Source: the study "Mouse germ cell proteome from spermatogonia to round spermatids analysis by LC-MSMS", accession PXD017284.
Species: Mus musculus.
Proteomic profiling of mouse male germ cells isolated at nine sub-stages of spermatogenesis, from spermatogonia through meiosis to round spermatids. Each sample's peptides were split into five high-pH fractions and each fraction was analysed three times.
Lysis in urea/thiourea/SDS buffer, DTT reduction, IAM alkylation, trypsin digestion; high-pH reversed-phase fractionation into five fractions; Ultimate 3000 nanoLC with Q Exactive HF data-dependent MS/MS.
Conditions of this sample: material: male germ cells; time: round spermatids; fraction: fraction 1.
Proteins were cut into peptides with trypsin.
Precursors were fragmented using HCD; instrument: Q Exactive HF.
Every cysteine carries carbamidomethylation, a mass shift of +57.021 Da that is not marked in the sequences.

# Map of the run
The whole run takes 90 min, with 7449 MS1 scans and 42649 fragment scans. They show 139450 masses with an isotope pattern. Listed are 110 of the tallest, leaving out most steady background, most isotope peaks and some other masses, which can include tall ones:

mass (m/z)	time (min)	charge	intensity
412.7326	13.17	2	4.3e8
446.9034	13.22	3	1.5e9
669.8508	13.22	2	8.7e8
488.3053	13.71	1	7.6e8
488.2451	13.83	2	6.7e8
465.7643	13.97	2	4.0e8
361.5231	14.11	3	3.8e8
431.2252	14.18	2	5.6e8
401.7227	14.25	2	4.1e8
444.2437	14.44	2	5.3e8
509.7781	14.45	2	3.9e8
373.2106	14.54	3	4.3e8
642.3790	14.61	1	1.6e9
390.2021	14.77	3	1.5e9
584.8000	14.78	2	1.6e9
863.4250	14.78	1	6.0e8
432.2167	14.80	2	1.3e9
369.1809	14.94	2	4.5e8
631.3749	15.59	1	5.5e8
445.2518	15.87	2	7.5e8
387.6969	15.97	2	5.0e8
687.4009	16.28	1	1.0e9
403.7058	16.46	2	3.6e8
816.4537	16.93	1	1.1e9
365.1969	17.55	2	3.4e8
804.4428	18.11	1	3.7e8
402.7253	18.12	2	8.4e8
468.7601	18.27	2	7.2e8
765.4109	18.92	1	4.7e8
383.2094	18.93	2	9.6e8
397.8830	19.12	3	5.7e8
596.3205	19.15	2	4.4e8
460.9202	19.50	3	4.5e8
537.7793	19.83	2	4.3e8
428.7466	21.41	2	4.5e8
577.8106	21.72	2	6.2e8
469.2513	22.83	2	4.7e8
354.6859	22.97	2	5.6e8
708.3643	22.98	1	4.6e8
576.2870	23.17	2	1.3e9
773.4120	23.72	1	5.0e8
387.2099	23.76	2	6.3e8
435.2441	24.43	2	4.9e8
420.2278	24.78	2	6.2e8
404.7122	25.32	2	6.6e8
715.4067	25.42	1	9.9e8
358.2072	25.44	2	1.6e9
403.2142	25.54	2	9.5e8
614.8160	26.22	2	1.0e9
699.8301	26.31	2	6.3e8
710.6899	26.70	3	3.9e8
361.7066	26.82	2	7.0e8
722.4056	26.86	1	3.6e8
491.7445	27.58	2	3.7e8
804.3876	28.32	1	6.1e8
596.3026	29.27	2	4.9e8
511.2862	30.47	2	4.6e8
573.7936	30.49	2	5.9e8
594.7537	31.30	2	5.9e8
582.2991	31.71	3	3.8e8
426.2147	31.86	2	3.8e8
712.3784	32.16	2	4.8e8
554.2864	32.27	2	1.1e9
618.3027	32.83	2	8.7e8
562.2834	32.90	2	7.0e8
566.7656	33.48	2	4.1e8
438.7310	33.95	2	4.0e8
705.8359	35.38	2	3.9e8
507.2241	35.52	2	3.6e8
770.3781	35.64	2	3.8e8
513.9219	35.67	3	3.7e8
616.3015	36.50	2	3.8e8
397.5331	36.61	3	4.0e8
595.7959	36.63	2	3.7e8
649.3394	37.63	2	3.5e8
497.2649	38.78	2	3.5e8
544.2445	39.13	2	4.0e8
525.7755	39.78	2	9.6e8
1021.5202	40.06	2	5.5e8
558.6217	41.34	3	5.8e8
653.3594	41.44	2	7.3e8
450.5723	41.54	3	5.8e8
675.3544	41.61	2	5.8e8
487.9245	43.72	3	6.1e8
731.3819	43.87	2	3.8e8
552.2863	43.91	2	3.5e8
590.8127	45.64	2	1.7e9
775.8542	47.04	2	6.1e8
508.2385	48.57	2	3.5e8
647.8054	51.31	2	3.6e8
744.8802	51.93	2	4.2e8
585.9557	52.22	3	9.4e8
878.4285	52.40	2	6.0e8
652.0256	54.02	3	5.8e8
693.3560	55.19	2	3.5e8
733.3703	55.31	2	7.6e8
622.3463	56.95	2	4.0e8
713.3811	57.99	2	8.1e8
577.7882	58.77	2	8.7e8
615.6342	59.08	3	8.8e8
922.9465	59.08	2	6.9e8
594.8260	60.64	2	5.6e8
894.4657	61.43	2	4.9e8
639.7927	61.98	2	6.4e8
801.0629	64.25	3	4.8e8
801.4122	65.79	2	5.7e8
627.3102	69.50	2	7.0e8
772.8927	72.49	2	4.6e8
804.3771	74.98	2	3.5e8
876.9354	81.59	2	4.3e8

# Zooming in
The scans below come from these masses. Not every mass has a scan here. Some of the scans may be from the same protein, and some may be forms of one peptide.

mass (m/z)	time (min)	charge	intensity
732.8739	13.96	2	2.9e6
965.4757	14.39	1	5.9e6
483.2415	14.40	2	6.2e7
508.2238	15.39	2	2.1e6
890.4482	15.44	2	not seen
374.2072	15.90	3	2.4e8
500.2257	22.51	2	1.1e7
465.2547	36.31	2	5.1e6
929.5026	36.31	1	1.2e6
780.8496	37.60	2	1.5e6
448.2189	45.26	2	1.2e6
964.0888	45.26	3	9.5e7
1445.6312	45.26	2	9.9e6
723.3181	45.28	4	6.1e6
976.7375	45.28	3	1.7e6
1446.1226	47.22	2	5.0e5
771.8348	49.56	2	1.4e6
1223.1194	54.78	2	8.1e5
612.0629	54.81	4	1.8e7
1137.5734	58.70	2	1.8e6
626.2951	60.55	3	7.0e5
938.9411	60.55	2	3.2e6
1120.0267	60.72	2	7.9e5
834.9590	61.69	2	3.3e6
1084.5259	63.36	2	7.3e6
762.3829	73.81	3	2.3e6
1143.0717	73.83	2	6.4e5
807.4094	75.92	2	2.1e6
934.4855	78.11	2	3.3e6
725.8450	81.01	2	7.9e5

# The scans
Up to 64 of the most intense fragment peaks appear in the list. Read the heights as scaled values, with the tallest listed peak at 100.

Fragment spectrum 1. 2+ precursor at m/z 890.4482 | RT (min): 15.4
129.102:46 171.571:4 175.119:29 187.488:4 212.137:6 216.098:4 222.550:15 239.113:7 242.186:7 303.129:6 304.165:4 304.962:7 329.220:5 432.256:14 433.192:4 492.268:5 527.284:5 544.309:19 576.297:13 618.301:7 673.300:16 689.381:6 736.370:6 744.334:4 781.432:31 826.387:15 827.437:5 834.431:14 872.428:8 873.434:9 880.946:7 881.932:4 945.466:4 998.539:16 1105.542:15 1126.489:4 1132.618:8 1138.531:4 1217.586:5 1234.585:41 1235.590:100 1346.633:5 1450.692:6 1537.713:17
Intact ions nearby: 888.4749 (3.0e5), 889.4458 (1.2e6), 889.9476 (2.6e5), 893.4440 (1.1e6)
Possible identities:
1. KLSSQPSTDVSTDKER isolated at M+2 (prob. 0.90)
Protein: Biorientation of chromosomes in cell division protein 1-like 1 (Bod1l, E9Q6J5)
Peaks accounted for: y11+i = 1235.59, y11 = 1234.59, y1 = 175.12, b5 = 544.31, y7 = 834.43, y3 = 432.26, precursor-NH3^2 = 880.95, b2 = 242.19, internal SSQ = 303.13, b3 = 329.22, b5-NH3 = 527.28, b13 = 1346.63, y2 = 304.17

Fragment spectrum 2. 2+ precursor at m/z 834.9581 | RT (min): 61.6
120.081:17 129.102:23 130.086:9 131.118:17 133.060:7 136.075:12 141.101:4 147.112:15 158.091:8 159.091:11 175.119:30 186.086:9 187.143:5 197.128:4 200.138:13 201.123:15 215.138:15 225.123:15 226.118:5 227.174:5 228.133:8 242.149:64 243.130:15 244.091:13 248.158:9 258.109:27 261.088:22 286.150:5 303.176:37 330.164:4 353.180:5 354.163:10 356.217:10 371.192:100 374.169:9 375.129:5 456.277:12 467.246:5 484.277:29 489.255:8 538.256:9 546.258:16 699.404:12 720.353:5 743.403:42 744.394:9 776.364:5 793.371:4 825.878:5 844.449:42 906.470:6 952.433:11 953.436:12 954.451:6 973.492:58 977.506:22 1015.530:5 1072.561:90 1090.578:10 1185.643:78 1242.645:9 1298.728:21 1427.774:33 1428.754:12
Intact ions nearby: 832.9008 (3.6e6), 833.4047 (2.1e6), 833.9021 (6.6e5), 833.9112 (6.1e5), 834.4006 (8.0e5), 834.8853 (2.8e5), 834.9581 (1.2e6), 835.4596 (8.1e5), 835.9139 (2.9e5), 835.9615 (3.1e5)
Possible identities:
1. IQEIIVETPALASER (prob. 0.99)
Protein: UBX domain-containing protein 11 (Ubxn11, Q9D572)
Peaks accounted for: b3 = 371.19, y10 = 1072.56, y11 = 1185.64, b2 = 242.15, y9 = 973.49, y7 = 743.40, y8 = 844.45, y13 = 1427.77, y1 = 175.12, b4 = 484.28, internal QE = 258.11, y12 = 1298.73, b2-NH3 = 225.12, a4 = 456.28, b3-NH3 = 354.16, internal EII = 356.22, y3-NH3 = 374.17, y1-NH3 = 158.09, y2-H2O = 286.15, b3-H2O = 353.18, internal II = 227.17, b4-NH3 = 467.25, internal VET = 330.16

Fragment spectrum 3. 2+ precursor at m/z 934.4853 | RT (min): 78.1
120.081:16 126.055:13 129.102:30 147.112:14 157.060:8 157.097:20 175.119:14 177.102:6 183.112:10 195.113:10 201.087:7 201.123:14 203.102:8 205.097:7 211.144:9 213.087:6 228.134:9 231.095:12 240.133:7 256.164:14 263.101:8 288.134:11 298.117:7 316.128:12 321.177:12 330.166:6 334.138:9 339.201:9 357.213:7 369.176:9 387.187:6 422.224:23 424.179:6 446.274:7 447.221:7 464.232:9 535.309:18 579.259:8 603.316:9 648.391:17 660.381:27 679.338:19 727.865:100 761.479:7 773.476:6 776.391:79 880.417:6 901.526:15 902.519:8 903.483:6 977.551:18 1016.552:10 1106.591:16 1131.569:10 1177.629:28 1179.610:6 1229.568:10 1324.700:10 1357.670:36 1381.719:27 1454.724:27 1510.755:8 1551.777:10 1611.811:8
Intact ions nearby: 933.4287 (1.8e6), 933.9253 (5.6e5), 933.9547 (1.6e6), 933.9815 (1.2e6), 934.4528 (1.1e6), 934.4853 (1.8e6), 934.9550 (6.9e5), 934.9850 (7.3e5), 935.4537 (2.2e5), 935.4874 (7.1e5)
Possible identities:
1. GVVTEGFAESEILLTSSK isolated at M+1 (prob. 0.99)
Protein: Biorientation of chromosomes in cell division protein 1-like 1 (Bod1l, E9Q6J5)
Peaks accounted for: a2 = 129.10, y11 = 1177.63, y13 = 1381.72, y4 = 422.22, b2 = 157.10, y5 = 535.31, y9 = 977.55, y6 = 648.39, immonium F = 120.08, y10 = 1106.59, b3 = 256.16, y1 = 147.11, internal EGF-H2O = 316.13, y3 = 321.18, y12 = 1324.70, internal EGF = 334.14, b4-H2O = 339.20, y14 = 1510.76, y15 = 1611.81, y7 = 761.48, b4 = 357.21, internal VTEG = 387.19, internal VTE = 330.17

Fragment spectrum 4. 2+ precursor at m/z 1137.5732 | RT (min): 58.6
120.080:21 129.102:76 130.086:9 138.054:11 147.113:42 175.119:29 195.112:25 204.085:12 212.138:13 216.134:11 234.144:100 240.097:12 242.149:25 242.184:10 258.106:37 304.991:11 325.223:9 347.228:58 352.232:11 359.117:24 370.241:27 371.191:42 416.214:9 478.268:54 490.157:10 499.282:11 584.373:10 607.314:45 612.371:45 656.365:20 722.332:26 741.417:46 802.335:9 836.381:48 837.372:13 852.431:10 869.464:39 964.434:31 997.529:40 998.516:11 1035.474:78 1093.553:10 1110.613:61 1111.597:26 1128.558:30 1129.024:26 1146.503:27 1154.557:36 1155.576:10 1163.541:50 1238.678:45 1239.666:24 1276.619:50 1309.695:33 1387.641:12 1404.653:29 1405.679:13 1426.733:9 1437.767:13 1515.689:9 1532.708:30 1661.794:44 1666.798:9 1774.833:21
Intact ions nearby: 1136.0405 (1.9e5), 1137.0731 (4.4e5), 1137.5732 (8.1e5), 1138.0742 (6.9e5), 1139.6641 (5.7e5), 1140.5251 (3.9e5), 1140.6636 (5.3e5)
Possible identities:
1. KLQELEQQLQAQNDEMLSK isolated at M+1 (prob. 0.99)
Protein: UBX domain-containing protein 11 (Ubxn11, Q9D572)
Peaks accounted for: y2 = 234.14, y9 = 1035.47, y1-H2O = 129.10, b9 = 1110.61, y3 = 347.23, y4 = 478.27, y10 = 1163.54, y11 = 1276.62, y7 = 836.38, b6 = 741.42, y5 = 607.31, b10 = 1238.68, b5 = 612.37, y14 = 1661.79, internal LQE = 371.19, y1 = 147.11, b8 = 997.53, b7 = 869.46, internal QE = 258.11, b11 = 1309.70, y8 = 964.43, precursor-NH3^2 = 1128.56, y13 = 1532.71, y12 = 1404.65, b3 = 370.24, y10-NH3 = 1146.50, y6 = 722.33, internal LQ = 242.15, internal NDE = 359.12, y15 = 1774.83, b12 = 1437.77, y12-NH3 = 1387.64, internal QE-H2O = 240.10, b3-H2O = 352.23, y2-H2O = 216.13, b4 = 499.28, a5 = 584.37, b2 = 242.18, b7-NH3 = 852.43, internal NDEM = 490.16, y1-NH3 = 130.09, y13-NH3 = 1515.69

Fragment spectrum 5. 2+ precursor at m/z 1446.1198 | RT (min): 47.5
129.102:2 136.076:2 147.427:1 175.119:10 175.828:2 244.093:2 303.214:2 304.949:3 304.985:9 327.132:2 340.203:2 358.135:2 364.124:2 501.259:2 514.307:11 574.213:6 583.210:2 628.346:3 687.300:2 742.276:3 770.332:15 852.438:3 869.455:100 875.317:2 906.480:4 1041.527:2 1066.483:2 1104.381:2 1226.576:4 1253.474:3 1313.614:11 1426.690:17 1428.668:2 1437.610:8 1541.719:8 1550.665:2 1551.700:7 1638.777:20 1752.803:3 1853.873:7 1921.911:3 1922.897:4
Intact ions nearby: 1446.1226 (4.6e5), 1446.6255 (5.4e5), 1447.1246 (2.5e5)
Possible identities:
1. NDQDTWDYTNPN[Deamidated]LSGQGDPGSNPNKR (prob. 0.99)
Protein: Heterogeneous nuclear ribonucleoprotein L (Hnrnpl, Q8R081)
Peaks accounted for: y8 = 869.46, y16 = 1638.78, y14 = 1426.69, y4 = 514.31, y13 = 1313.61, y1 = 175.12, precursor-NH3^2 = 1437.61, y15 = 1541.72, y18 = 1853.87, b5 = 574.21, y12 = 1226.58, b6-H2O = 742.28, y8-NH3 = 852.44, y5 = 628.35, y17 = 1752.80, b10 = 1253.47, b7 = 875.32, b3 = 358.14, y2 = 303.21, internal DQ = 244.09, immonium Y = 136.08, y20^2 = 1066.48

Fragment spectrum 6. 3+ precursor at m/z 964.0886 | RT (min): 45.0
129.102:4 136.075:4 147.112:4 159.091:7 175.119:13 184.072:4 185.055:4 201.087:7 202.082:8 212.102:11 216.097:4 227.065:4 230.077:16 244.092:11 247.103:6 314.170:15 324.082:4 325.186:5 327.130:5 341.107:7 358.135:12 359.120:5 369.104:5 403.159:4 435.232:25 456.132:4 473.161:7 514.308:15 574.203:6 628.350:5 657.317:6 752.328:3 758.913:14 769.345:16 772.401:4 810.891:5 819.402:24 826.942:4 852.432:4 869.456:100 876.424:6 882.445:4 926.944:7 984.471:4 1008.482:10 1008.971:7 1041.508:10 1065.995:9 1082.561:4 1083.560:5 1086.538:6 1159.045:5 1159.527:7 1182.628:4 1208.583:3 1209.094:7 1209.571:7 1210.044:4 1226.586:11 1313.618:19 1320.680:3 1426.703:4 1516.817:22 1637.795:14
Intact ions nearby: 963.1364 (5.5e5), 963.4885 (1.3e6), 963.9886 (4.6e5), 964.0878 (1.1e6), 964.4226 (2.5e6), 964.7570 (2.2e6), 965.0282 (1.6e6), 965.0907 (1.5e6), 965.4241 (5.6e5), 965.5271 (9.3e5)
Compared with scan 5, the neutral mass is about 0.98 Da lighter. Shared peaks include scan 5's b5, y1, y4, y5, y8, y12, y13 and y14. Moved by the same mass, divided by the ion's charge: that scan's y16 to 1637.80, y20^2 to 1066.00.
Possible identities:
1. NDQDTWDYTNPNLSGQGDPGSNPNKR (prob. 0.99)
Protein: Heterogeneous nuclear ribonucleoprotein L (Hnrnpl, Q8R081)
Peaks accounted for: y8 = 869.46, y8^2 = 435.23, y16^2 = 819.40, y13 = 1313.62, b2 = 230.08, y4 = 514.31, y16 = 1637.80, y1 = 175.12, b3 = 358.14, y12 = 1226.59, internal NP = 212.10, internal DQ = 244.09, y10 = 1041.51, y19^2 = 1008.48, y20^2 = 1066.00, a2 = 202.08, y22^2 = 1209.57, immonium W = 159.09, b3-NH3 = 341.11, y18^2 = 926.94, b4 = 473.16, y17^2 = 876.42, y13^2 = 657.32, b5 = 574.20, y21^2 = 1159.05, y5 = 628.35, internal DQD = 359.12, y16-NH3^2 = 810.89, internal PNL = 325.19, internal GDPG = 327.13, internal TN = 216.10, y8-NH3 = 852.43, y14 = 1426.70, b4-NH3 = 456.13, internal DTW = 403.16, y7 = 772.40, immonium Y = 136.08, y12-H2O = 1208.58

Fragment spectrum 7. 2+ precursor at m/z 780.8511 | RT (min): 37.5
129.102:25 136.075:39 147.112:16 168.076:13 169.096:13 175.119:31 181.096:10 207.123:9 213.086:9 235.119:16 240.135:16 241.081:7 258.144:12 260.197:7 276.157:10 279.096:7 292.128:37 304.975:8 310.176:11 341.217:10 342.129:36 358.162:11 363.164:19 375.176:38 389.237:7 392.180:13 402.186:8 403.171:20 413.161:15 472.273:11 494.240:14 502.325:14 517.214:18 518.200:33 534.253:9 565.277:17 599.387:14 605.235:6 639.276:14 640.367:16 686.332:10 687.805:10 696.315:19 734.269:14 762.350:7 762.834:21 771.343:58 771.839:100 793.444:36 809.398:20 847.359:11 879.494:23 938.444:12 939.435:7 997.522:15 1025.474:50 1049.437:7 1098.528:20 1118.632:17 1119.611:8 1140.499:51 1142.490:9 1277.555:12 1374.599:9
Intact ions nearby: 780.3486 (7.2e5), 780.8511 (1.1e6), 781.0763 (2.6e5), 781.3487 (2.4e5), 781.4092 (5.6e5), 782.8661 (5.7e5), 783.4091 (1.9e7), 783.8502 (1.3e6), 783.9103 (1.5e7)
Possible identities:
1. QGPHDSELMASMTR isolated at M+1 (prob. 0.99)
Protein: UBX domain-containing protein 11 (Ubxn11, Q9D572)
Peaks accounted for: precursor-NH3^2 = 771.84, precursor-H2O^2 = 771.34, y10 = 1140.50, y9 = 1025.47, b5-NH3 = 518.20, y1 = 175.12, b4-NH3 = 403.17, y7 = 809.40, y6 = 696.32, b5-H2O = 517.21, y5 = 565.28, internal PH = 235.12, y4 = 494.24, b7-NH3 = 734.27, y11^2 = 639.28, b2-H2O = 168.08, y8 = 938.44, y11 = 1277.56, b8-NH3 = 847.36, y12^2 = 687.81, y12 = 1374.60, internal PH-CO = 207.12, b4-H2O = 402.19, b10-NH3 = 1049.44, b6-NH3 = 605.24

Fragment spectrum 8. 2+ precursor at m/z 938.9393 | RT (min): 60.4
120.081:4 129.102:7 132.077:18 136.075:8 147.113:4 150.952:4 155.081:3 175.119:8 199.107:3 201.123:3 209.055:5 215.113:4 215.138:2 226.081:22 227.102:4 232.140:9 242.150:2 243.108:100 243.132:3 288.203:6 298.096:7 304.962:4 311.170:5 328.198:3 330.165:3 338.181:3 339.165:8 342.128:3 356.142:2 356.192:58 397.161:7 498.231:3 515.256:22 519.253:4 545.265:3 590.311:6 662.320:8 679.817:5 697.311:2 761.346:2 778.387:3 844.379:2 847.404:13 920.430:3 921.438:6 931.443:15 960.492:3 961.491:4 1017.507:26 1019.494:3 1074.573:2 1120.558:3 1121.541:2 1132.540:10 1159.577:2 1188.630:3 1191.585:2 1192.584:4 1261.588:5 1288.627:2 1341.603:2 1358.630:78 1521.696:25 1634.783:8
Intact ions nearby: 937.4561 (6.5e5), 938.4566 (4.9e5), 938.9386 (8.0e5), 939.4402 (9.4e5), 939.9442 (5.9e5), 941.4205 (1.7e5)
Possible identities:
1. NQIYPEDGLGQFPGEGR (prob. 0.99)
Protein: UBX domain-containing protein 11 (Ubxn11, Q9D572)
Peaks accounted for: b2 = 243.11, y13 = 1358.63, b3 = 356.19, y10 = 1017.51, y14 = 1521.70, b2-NH3 = 226.08, y5 = 515.26, y8 = 847.40, y11 = 1132.54, y2 = 232.14, immonium Y = 136.08, b3-NH3 = 339.17, y1 = 175.12, y15 = 1634.78, y6 = 662.32, y12 = 1261.59, y13^2 = 679.82, immonium F = 120.08, b4 = 519.25, internal PE = 227.10, a2 = 215.11, a3 = 328.20, y9 = 960.49, internal PED = 342.13, b3-H2O = 338.18, internal PE-CO = 199.11, y5-NH3 = 498.23, internal PG = 155.08, internal QI = 242.15, y13-NH3 = 1341.60, y14^2 = 761.35

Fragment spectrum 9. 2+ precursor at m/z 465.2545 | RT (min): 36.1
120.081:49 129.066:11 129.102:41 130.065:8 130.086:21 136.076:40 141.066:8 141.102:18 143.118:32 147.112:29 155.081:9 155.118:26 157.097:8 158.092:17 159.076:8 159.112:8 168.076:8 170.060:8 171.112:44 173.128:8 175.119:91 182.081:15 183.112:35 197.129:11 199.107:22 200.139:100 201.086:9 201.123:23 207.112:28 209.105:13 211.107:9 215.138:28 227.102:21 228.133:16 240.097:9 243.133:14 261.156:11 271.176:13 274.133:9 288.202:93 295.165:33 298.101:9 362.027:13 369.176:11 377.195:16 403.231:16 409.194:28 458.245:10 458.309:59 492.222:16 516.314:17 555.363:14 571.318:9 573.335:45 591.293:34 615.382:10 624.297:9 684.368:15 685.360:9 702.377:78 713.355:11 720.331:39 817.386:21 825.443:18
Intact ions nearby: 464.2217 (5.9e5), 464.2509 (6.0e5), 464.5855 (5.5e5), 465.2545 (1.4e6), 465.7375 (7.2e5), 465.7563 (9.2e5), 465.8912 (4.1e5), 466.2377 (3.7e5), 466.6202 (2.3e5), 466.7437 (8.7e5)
Possible identities:
1. QGEVIDIR (prob. 0.99)
Protein: UBX domain-containing protein 11 (Ubxn11, Q9D572)
Peaks accounted for: y2 = 288.20, y1 = 175.12, y4 = 516.31, a2 = 158.09, y3 = 403.23, y2-NH3 = 271.18, y5 = 615.38, b3-NH3 = 298.10, b6-H2O = 624.30, b2-H2O = 168.08

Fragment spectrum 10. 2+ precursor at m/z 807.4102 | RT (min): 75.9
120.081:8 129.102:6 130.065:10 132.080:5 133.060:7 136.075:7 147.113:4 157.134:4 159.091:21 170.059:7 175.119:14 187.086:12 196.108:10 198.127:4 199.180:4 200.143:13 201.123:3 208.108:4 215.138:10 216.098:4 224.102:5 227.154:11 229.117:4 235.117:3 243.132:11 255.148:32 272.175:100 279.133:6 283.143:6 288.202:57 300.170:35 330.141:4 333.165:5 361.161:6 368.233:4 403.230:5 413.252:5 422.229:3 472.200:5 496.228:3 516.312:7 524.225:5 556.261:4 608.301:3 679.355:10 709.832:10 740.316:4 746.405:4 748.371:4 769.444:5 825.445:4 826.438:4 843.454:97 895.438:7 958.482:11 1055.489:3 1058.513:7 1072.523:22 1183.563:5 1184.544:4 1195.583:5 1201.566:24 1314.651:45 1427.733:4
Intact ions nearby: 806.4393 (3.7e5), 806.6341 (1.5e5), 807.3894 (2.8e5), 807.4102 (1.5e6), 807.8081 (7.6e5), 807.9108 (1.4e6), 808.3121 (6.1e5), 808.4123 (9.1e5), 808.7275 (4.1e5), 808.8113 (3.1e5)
Possible identities:
1. WILENDPTELDLR (prob. 0.99)
Protein: E3 ubiquitin-protein ligase NEDD4 (Nedd4, P46935)
Peaks accounted for: a2 = 272.18, y7 = 843.45, y2 = 288.20, y11 = 1314.65, b2 = 300.17, y10 = 1201.57, y9 = 1072.52, immonium W = 159.09, y1 = 175.12, internal LE = 243.13, y8 = 958.48, internal LE-CO = 215.14, y4 = 516.31, internal LEND = 472.20, y10-H2O = 1183.56, y3 = 403.23, b3 = 413.25, y12 = 1427.73, internal PTELD = 556.26, y10-NH3 = 1184.54, internal LD = 229.12, y7-H2O = 825.45, y6 = 746.41, internal LD-CO = 201.12, y9-NH3 = 1055.49, y7^2 = 422.23

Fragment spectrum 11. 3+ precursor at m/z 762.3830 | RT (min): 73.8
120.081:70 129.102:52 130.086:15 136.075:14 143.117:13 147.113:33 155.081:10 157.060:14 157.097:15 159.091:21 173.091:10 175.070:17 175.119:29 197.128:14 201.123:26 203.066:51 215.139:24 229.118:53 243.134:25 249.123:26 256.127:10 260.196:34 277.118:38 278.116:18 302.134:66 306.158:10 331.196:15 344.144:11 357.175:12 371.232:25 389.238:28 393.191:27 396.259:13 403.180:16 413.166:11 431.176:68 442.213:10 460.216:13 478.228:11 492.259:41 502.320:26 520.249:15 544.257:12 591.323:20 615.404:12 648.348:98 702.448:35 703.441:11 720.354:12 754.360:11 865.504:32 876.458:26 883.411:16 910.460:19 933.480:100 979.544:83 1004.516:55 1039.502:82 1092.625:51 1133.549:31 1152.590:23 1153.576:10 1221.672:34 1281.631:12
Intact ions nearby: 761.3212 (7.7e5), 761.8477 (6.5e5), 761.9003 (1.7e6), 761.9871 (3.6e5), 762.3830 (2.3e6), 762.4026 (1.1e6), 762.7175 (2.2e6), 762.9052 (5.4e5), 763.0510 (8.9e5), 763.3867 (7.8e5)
Possible identities:
1. GVGPIKENDEIEAGIDGVVSMR (prob. 0.99)
Protein: Oxaloacetate tautomerase FAHD1, mitochondrial (Fahd1, Q8R0F8)
Peaks accounted for: y9 = 933.48, y6 = 648.35, b10 = 1039.50, y10 = 1004.52, a2 = 129.10, y4 = 492.26, y11 = 1133.55, y1 = 175.12, y3 = 393.19, y8 = 876.46, b11 = 1152.59, y5 = 591.32, b9 = 910.46, b2 = 157.10, b10^2 = 520.25, internal GPIK = 396.26, internal AGID = 357.18, b12 = 1281.63, y2 = 306.16

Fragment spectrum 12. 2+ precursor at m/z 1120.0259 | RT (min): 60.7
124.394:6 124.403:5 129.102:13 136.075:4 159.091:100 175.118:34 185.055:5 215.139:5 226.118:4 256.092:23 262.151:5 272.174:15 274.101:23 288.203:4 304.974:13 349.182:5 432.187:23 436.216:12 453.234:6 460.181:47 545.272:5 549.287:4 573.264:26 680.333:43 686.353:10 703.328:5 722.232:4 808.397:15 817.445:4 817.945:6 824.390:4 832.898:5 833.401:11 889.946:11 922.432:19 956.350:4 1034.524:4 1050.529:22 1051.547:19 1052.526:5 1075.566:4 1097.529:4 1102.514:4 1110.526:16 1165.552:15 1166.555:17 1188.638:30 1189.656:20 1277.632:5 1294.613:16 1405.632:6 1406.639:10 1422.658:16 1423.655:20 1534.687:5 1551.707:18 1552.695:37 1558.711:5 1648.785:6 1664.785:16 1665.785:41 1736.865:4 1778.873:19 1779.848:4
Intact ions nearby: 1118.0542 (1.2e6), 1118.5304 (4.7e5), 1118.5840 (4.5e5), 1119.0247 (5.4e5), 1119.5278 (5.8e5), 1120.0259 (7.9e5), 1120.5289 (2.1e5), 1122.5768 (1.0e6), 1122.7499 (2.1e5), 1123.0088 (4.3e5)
Possible identities:
1. DSAWILEQEDKNQPFSSSR isolated at M+2 (prob. 0.99)
Protein: Poly(A) RNA polymerase, mitochondrial (Mtpap, Q9D0D3)
Peaks accounted for: immonium W = 159.09, b4 = 460.18, y6 = 680.33, y14+i = 1665.79, y1 = 175.12, b5 = 573.26, b3-H2O = 256.09, a4 = 432.19, b3 = 274.10, y9 = 1050.53, y12+i = 1423.66, y8 = 922.43, y13 = 1551.71, y10+i = 1166.56, y11 = 1294.61, y14 = 1664.79, y12 = 1422.66, precursor-NH3^2 = 1110.53, y7 = 808.40, y10 = 1165.55, y4 = 436.22, y14^2+i = 833.40, y12-NH3+i = 1406.64, b6 = 686.35, y12-NH3 = 1405.63, y13-NH3 = 1534.69, a5 = 545.27, y18-H2O^2 = 1052.53, y14^2 = 832.90, y3 = 349.18, b2-H2O = 185.06, y12-NH3^2 = 703.33, y2 = 262.15, y14-NH3^2 = 824.39, internal QP = 226.12

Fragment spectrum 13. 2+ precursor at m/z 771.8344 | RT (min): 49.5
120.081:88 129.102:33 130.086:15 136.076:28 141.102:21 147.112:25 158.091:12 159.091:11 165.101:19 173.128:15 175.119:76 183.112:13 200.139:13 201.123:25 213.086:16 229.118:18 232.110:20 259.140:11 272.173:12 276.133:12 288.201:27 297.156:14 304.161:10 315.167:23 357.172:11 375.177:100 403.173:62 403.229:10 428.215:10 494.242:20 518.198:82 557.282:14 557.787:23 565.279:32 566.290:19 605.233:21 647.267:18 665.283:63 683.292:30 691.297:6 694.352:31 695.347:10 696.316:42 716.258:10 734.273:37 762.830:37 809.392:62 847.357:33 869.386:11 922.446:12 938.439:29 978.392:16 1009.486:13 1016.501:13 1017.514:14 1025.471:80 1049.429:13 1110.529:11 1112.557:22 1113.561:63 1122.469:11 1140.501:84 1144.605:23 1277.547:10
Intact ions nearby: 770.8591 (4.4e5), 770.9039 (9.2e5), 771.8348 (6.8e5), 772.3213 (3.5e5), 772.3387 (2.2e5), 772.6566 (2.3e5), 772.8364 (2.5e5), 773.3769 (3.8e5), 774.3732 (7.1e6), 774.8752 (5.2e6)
Possible identities:
1. [Gln->pyro-Glu]-QGPHDSELMASMTR (prob. 0.99)
Protein: UBX domain-containing protein 11 (Ubxn11, Q9D572)
Peaks accounted for: a4 = 375.18, y10 = 1140.50, b5 = 518.20, y9 = 1025.47, y1 = 175.12, b4 = 403.17, y7 = 809.39, y6 = 696.32, b7 = 734.27, precursor-H2O^2 = 762.83, b8 = 847.36, y5 = 565.28, y8 = 938.44, b6 = 605.23, y4 = 494.24, b9 = 978.39, b10 = 1049.43, y1-NH3 = 158.09, y2-NH3 = 259.14, b7-H2O = 716.26, y11 = 1277.55

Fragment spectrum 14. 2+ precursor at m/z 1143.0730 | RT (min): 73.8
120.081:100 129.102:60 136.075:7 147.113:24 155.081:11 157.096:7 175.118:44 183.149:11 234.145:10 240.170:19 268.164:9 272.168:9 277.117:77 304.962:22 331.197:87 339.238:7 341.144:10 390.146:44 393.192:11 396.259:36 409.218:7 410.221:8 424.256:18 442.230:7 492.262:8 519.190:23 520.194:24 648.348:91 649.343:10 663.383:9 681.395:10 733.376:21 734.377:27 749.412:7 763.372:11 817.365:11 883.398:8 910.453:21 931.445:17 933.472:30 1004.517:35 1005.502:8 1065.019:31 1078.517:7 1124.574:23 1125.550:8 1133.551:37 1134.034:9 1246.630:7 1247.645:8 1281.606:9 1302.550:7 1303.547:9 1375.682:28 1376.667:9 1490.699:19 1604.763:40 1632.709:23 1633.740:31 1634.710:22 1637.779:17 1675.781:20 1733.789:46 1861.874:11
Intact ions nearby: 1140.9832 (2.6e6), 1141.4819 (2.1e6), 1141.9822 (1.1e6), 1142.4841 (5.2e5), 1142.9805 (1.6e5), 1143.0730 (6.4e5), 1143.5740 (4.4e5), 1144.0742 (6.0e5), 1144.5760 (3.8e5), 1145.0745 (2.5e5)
Same neutral mass as scan 11, in a different charge state and at about the same time. Recurring here: that scan's b12, y1, y3, y4, y6, y9, y10 and y11.
Possible identities:
1. GVGPIKENDEIEAGIDGVVSMR (prob. 0.99)
Protein: Oxaloacetate tautomerase FAHD1, mitochondrial (Fahd1, Q8R0F8)
Peaks accounted for: y6 = 648.35, a2 = 129.10, y16 = 1733.79, y1 = 175.12, y15 = 1604.76, y11 = 1133.55, a5 = 396.26, y10 = 1004.52, y20^2 = 1065.02, y9 = 933.47, y13 = 1375.68, b9 = 910.45, y14 = 1490.70, b5 = 424.26, y17^2 = 931.45, b16 = 1637.78, y3 = 393.19, y7 = 763.37, internal GP = 155.08, y17 = 1861.87, b7 = 681.40, internal GPI = 268.16, b7-H2O = 663.38, b12 = 1281.61, y4 = 492.26, internal PIK = 339.24, b2 = 157.10, y12 = 1246.63

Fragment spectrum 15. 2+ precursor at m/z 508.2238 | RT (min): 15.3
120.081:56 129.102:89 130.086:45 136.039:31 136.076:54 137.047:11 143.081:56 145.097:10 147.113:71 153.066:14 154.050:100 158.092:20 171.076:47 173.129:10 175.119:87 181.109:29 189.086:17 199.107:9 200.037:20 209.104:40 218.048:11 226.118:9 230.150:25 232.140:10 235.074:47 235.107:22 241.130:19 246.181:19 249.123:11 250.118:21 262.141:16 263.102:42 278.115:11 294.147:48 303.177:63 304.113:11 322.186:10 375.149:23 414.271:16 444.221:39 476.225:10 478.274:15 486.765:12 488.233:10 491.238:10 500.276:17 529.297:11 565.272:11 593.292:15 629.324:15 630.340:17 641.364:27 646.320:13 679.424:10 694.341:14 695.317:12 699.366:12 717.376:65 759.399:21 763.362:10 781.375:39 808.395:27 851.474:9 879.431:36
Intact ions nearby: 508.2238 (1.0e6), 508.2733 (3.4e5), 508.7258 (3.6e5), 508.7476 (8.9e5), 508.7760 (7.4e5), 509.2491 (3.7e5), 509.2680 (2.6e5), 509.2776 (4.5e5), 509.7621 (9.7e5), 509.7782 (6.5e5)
Possible identities:
1. SM[Oxidation]STDALM[Oxidation]K (prob. 0.99)
Protein: a variant or close relative of Citrate synthase, mitochondrial (Cs, Q9CZU6)
Peaks accounted for: y1-H2O = 129.10, y1 = 147.11, y7-CH4SO = 717.38, y2 = 294.15, b2-CH4SO = 171.08, b2 = 235.07, y1-NH3 = 130.09, y7 = 781.38, y2-CH4SO = 230.15, y4-CH4SO = 414.27, y5 = 593.29, y4 = 478.27, y6 = 694.34, y5-CH4SO = 529.30, precursor-CH4SO^2 = 476.23, y7-H2O = 763.36

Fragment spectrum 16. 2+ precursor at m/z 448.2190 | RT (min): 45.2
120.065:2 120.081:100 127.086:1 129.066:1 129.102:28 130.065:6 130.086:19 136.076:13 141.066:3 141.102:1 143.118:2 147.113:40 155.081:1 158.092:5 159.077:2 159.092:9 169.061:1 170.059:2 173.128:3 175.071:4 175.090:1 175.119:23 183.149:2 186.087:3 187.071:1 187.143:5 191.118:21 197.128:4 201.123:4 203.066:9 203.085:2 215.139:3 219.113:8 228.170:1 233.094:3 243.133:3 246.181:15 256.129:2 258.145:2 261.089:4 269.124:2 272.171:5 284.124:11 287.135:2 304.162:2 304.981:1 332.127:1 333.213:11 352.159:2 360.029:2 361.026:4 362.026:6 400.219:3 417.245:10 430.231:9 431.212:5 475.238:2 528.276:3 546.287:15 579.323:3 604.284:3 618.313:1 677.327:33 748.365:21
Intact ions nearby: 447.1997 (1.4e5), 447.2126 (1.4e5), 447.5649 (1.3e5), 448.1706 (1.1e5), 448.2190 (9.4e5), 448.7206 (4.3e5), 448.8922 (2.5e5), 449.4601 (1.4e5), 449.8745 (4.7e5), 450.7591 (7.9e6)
Possible identities:
1. FAMELER (prob. 0.99)
Protein: DNA polymerase kappa (Polk, Q9QUG2)
Peaks accounted for: immonium F = 120.08, y5 = 677.33, y1 = 175.12, a2 = 191.12, y6 = 748.37, y4 = 546.29, y3 = 417.25, b2 = 219.11, y1-NH3 = 158.09, internal ME = 261.09, internal EL-CO = 215.14, internal ME-CO = 233.09, internal EL = 243.13, y4-H2O = 528.28, y3-NH3 = 400.22, y2-NH3 = 287.14, y2 = 304.16, internal AM = 203.09, internal AME = 332.13, internal AM-CO = 175.09

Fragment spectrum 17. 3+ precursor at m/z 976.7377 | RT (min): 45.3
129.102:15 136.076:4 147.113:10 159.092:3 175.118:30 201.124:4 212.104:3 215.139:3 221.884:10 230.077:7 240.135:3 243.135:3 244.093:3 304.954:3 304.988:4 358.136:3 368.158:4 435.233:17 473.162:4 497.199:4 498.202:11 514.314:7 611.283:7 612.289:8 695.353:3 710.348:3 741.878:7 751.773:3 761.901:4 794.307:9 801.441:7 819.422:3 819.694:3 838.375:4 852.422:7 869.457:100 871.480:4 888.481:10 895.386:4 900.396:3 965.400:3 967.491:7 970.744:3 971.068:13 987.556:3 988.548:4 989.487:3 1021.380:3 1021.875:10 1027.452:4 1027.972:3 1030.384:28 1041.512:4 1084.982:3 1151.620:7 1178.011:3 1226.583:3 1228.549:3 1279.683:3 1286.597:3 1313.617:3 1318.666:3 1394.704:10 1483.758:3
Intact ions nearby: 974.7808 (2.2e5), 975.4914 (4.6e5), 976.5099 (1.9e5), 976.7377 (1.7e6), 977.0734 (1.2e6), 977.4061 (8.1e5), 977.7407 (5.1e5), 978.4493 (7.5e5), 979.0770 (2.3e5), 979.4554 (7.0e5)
Possible identities: unknown

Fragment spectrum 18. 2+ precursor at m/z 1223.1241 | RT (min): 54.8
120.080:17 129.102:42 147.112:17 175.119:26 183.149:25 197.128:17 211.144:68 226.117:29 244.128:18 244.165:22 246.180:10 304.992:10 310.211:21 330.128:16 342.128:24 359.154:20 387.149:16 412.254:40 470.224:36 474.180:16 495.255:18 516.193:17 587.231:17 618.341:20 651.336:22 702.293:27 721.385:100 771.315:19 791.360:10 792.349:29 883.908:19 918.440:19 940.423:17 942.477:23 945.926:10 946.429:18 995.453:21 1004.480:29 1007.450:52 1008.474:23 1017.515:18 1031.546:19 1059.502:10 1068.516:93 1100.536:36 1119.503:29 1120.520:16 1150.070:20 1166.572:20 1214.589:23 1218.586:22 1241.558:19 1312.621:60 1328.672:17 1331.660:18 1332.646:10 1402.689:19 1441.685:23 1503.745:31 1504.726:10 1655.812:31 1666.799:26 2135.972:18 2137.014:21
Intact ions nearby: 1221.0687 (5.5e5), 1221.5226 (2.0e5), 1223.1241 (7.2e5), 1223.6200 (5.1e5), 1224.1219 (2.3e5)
Possible identities:
1. IPVPEDKYTALVDQEEKEDVK (prob. 0.99)
Protein: ATP synthase peripheral stalk subunit d, mitochondrial (Atp5pd, Q9DCX2)
Peaks accounted for: b13^2 = 721.39, y18^2 = 1068.52, b2 = 211.14, y1-H2O = 129.10, internal PEDK = 470.22, b19^2 = 1100.54, y13 = 1503.75, y8 = 1004.48, y9 = 1119.50, y14 = 1666.80, a2 = 183.15, internal PED = 342.13, b8 = 942.48, precursor-NH3^2 = 1214.59, b6 = 651.34, y10 = 1218.59, b3 = 310.21, y20^2 = 1166.57, y5 = 618.34, b20^2 = 1150.07, y12 = 1402.69, internal DK = 244.13, y11 = 1331.66, y1 = 147.11, internal PV = 197.13, internal QEE = 387.15, y2 = 246.18, y18-H2O^2 = 1059.50

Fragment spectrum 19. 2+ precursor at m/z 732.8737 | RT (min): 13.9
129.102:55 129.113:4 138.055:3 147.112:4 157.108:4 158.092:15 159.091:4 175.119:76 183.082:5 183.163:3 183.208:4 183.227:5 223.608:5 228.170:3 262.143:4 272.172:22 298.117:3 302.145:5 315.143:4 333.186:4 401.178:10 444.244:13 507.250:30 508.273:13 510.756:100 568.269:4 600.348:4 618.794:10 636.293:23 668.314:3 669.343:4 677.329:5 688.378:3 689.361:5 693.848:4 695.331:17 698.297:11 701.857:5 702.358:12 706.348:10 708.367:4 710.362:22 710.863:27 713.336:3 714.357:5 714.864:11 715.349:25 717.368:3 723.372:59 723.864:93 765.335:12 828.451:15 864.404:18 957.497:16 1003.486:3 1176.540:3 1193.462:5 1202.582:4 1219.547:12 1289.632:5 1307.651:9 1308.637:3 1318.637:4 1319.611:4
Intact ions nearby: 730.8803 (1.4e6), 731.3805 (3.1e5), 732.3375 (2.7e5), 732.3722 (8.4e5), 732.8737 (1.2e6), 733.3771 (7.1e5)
Possible identities:
1. KVTDRVEETSGSR isolated at M+1 (prob. 0.99)
Protein: UBX domain-containing protein 11 (Ubxn11, Q9D572)
Peaks accounted for: y9^2 = 510.76, precursor-NH3^2 = 723.86, y1 = 175.12, precursor-H2O^2 = 723.37, y5 = 507.25, y6 = 636.29, y8 = 864.40, b8 = 957.50, y1-NH3 = 158.09, b7 = 828.45, b4 = 444.24, y7 = 765.34, y11-NH3 = 1219.55, y11^2 = 618.79, b12 = 1289.63, y3-NH3 = 302.15, b5 = 600.35, immonium R = 129.11, y1-H2O = 157.11, y10^2 = 568.27, b2 = 228.17, y9-NH3 = 1003.49

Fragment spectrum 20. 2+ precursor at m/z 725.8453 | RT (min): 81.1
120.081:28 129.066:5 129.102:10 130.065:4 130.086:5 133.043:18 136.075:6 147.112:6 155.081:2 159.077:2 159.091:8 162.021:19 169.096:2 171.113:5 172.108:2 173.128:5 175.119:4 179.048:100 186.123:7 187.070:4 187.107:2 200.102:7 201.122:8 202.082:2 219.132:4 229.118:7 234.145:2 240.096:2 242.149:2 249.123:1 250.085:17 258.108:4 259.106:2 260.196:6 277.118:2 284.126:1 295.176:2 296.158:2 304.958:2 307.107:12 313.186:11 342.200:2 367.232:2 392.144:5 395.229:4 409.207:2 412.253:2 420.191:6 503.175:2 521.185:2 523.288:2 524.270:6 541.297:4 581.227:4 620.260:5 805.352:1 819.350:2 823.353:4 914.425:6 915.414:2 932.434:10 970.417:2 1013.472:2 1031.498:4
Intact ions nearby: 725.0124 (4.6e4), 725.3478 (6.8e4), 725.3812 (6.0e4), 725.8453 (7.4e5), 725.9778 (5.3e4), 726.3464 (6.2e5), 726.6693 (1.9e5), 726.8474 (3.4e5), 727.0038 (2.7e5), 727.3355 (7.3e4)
Possible identities:
1. QALVEFEDVLGAC (prob. 0.99)
Protein: Heterogeneous nuclear ribonucleoprotein L (Hnrnpl, Q8R081)
Peaks accounted for: y1 = 179.05, immonium F = 120.08, immonium C(cam) = 133.04, y2 = 250.09, y3 = 307.11, b3 = 313.19, b8 = 932.43, internal VE-CO = 201.12, internal VE = 229.12, b2 = 200.10, b8-H2O = 914.43, y4 = 420.19, b5-NH3 = 524.27, internal LG = 171.11, internal FED = 392.14, internal GA = 129.07, b5 = 541.30, b9 = 1031.50, b4-NH3 = 395.23, b3-NH3 = 296.16, b4 = 412.25, a2 = 172.11, b5-H2O = 523.29, b3-H2O = 295.18, internal LGA = 242.15, b8-NH3 = 915.41, internal EF-H2O = 259.11, internal EFED = 521.19, internal EF = 277.12, internal LVE = 342.20, internal EF-CO = 249.12

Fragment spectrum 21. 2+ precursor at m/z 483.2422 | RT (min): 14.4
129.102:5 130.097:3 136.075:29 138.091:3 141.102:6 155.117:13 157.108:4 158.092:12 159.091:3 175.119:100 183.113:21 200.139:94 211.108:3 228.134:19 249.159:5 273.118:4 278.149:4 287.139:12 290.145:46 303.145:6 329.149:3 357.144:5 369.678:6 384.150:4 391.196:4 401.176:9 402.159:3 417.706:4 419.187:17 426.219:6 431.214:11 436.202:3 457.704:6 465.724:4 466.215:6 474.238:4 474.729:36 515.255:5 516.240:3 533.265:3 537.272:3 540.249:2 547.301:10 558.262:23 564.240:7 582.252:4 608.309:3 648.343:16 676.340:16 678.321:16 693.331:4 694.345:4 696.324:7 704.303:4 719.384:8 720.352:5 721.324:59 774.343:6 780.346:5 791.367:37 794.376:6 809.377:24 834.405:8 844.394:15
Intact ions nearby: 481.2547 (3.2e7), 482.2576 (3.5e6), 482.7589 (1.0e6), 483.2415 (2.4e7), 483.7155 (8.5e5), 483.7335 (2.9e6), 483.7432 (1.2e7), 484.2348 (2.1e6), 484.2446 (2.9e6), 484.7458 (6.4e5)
Possible identities:
1. NLYREDR (prob. 0.99)
Protein: a variant or close relative of Citrate synthase, mitochondrial (Cs, Q9CZU6)
Peaks accounted for: y1 = 175.12, a2 = 200.14, y5-NH3 = 721.32, y2 = 290.15, b6 = 791.37, precursor-NH3^2 = 474.73, immonium Y = 136.08, y4-NH3 = 558.26, b2 = 228.13, y3 = 419.19, a5 = 648.34, b5 = 676.34, y1-NH3 = 158.09, b4 = 547.30, y3-H2O = 401.18, y6-NH3 = 834.41, internal YRED = 564.24, y6^2 = 426.22, b6-NH3 = 774.34, y5^2 = 369.68, b3 = 391.20, y2-NH3 = 273.12, precursor-H2O^2 = 474.24, y1-H2O = 157.11, y6-NH3^2 = 417.71, b2-NH3 = 211.11, y3-NH3 = 402.16

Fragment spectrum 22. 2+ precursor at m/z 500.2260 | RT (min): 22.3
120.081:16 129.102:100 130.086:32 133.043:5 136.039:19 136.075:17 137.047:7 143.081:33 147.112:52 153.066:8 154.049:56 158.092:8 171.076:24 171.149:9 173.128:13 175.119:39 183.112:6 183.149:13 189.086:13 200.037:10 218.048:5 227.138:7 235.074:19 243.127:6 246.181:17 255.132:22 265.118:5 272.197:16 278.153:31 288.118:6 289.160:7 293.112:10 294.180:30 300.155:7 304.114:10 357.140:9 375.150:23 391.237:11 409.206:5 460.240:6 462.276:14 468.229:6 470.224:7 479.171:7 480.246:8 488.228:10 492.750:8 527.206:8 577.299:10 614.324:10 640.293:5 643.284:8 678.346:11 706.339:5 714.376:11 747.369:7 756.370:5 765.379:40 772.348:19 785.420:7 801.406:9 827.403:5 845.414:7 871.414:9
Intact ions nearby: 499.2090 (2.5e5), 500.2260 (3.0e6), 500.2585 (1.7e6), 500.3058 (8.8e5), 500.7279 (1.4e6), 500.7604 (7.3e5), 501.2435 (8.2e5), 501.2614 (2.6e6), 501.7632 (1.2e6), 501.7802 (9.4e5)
Against scan 15, the neutral mass is about 16.00 Da lighter. Shared peaks include that scan's b2 and y1. Moved by the same mass: scan 15's y2 to 278.15, y4 to 462.28, y5 to 577.30, y6 to 678.35, y7 to 765.38.
Possible identities:
1. SM[Oxidation]STDALMK (prob. 0.99)
Protein: a variant or close relative of Citrate synthase, mitochondrial (Cs, Q9CZU6)
Peaks accounted for: y1-H2O = 129.10, y1 = 147.11, y7 = 765.38, y1-NH3 = 130.09, y2 = 278.15, b2-CH4SO = 171.08, internal STDA = 375.15, b2 = 235.07, y4 = 462.28, y3 = 391.24, y6 = 678.35, y5 = 577.30, internal STD = 304.11, y7-H2O = 747.37, internal DAL = 300.16, precursor-CH4SO^2 = 468.23, internal TDA = 288.12

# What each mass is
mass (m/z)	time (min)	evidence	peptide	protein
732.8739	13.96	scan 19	KVTDRVEETSGSR isolated at M+1	Ubxn11
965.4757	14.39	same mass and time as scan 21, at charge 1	NLYREDR	a variant or close relative of Cs
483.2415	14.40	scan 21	NLYREDR	a variant or close relative of Cs
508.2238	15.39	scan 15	SM[Oxidation]STDALM[Oxidation]K	a variant or close relative of Cs
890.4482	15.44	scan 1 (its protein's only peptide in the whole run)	KLSSQPSTDVSTDKER isolated at M+2	Bod1l (rests on one peptide)
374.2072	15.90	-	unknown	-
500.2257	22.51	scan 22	SM[Oxidation]STDALMK	a variant or close relative of Cs
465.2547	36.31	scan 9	QGEVIDIR	Ubxn11
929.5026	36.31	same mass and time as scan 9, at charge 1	QGEVIDIR	Ubxn11
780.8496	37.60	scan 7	QGPHDSELMASMTR isolated at M+1	Ubxn11
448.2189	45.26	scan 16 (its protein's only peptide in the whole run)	FAMELER	Polk (rests on one peptide)
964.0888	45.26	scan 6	NDQDTWDYTNPNLSGQGDPGSNPNKR	Hnrnpl
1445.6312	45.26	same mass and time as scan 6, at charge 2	NDQDTWDYTNPNLSGQGDPGSNPNKR	Hnrnpl
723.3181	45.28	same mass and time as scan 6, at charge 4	NDQDTWDYTNPNLSGQGDPGSNPNKR	Hnrnpl
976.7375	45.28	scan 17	unknown	-
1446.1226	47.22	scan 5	NDQDTWDYTNPN[Deamidated]LSGQGDPGSNPNKR	Hnrnpl
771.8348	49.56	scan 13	[Gln->pyro-Glu]-QGPHDSELMASMTR	Ubxn11
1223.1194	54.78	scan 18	IPVPEDKYTALVDQEEKEDVK	Atp5pd
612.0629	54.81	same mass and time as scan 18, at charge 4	IPVPEDKYTALVDQEEKEDVK	Atp5pd
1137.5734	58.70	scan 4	KLQELEQQLQAQNDEMLSK isolated at M+1	Ubxn11
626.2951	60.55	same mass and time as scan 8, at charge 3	NQIYPEDGLGQFPGEGR	Ubxn11
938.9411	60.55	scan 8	NQIYPEDGLGQFPGEGR	Ubxn11
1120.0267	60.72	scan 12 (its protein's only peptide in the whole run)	DSAWILEQEDKNQPFSSSR isolated at M+2	Mtpap (rests on one peptide)
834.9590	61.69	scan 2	IQEIIVETPALASER	Ubxn11
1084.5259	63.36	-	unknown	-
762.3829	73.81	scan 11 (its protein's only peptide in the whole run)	GVGPIKENDEIEAGIDGVVSMR	Fahd1 (rests on one peptide)
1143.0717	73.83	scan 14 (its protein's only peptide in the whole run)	GVGPIKENDEIEAGIDGVVSMR	Fahd1 (rests on one peptide)
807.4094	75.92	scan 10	WILENDPTELDLR	Nedd4
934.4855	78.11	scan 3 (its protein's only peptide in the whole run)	GVVTEGFAESEILLTSSK isolated at M+1	Bod1l (rests on one peptide)
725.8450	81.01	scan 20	QALVEFEDVLGAC	Hnrnpl

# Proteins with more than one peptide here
- Scans 1 and 3: 2 peptides of Biorientation of chromosomes in cell division protein 1-like 1 (Bod1l, E9Q6J5). These scans cover residues 234-249 and 1573-1590 of its 3032 residues.
- Scans 2, 4, 7, 8, 9, 13 and 19: 6 peptides of UBX domain-containing protein 11 (Ubxn11, Q9D572). These scans cover residues 66-98, 287-303, 312-324, 341-348 and 365-379 of its 484 residues.
- Scans 5, 6 and 20: 2 peptides of Heterogeneous nuclear ribonucleoprotein L (Hnrnpl, Q8R081). These scans cover residues 136-148 and 275-300 of its 586 residues.
- Scans 15, 21 and 22: 2 peptides of Citrate synthase, mitochondrial (Cs, Q9CZU6) or of its close relatives.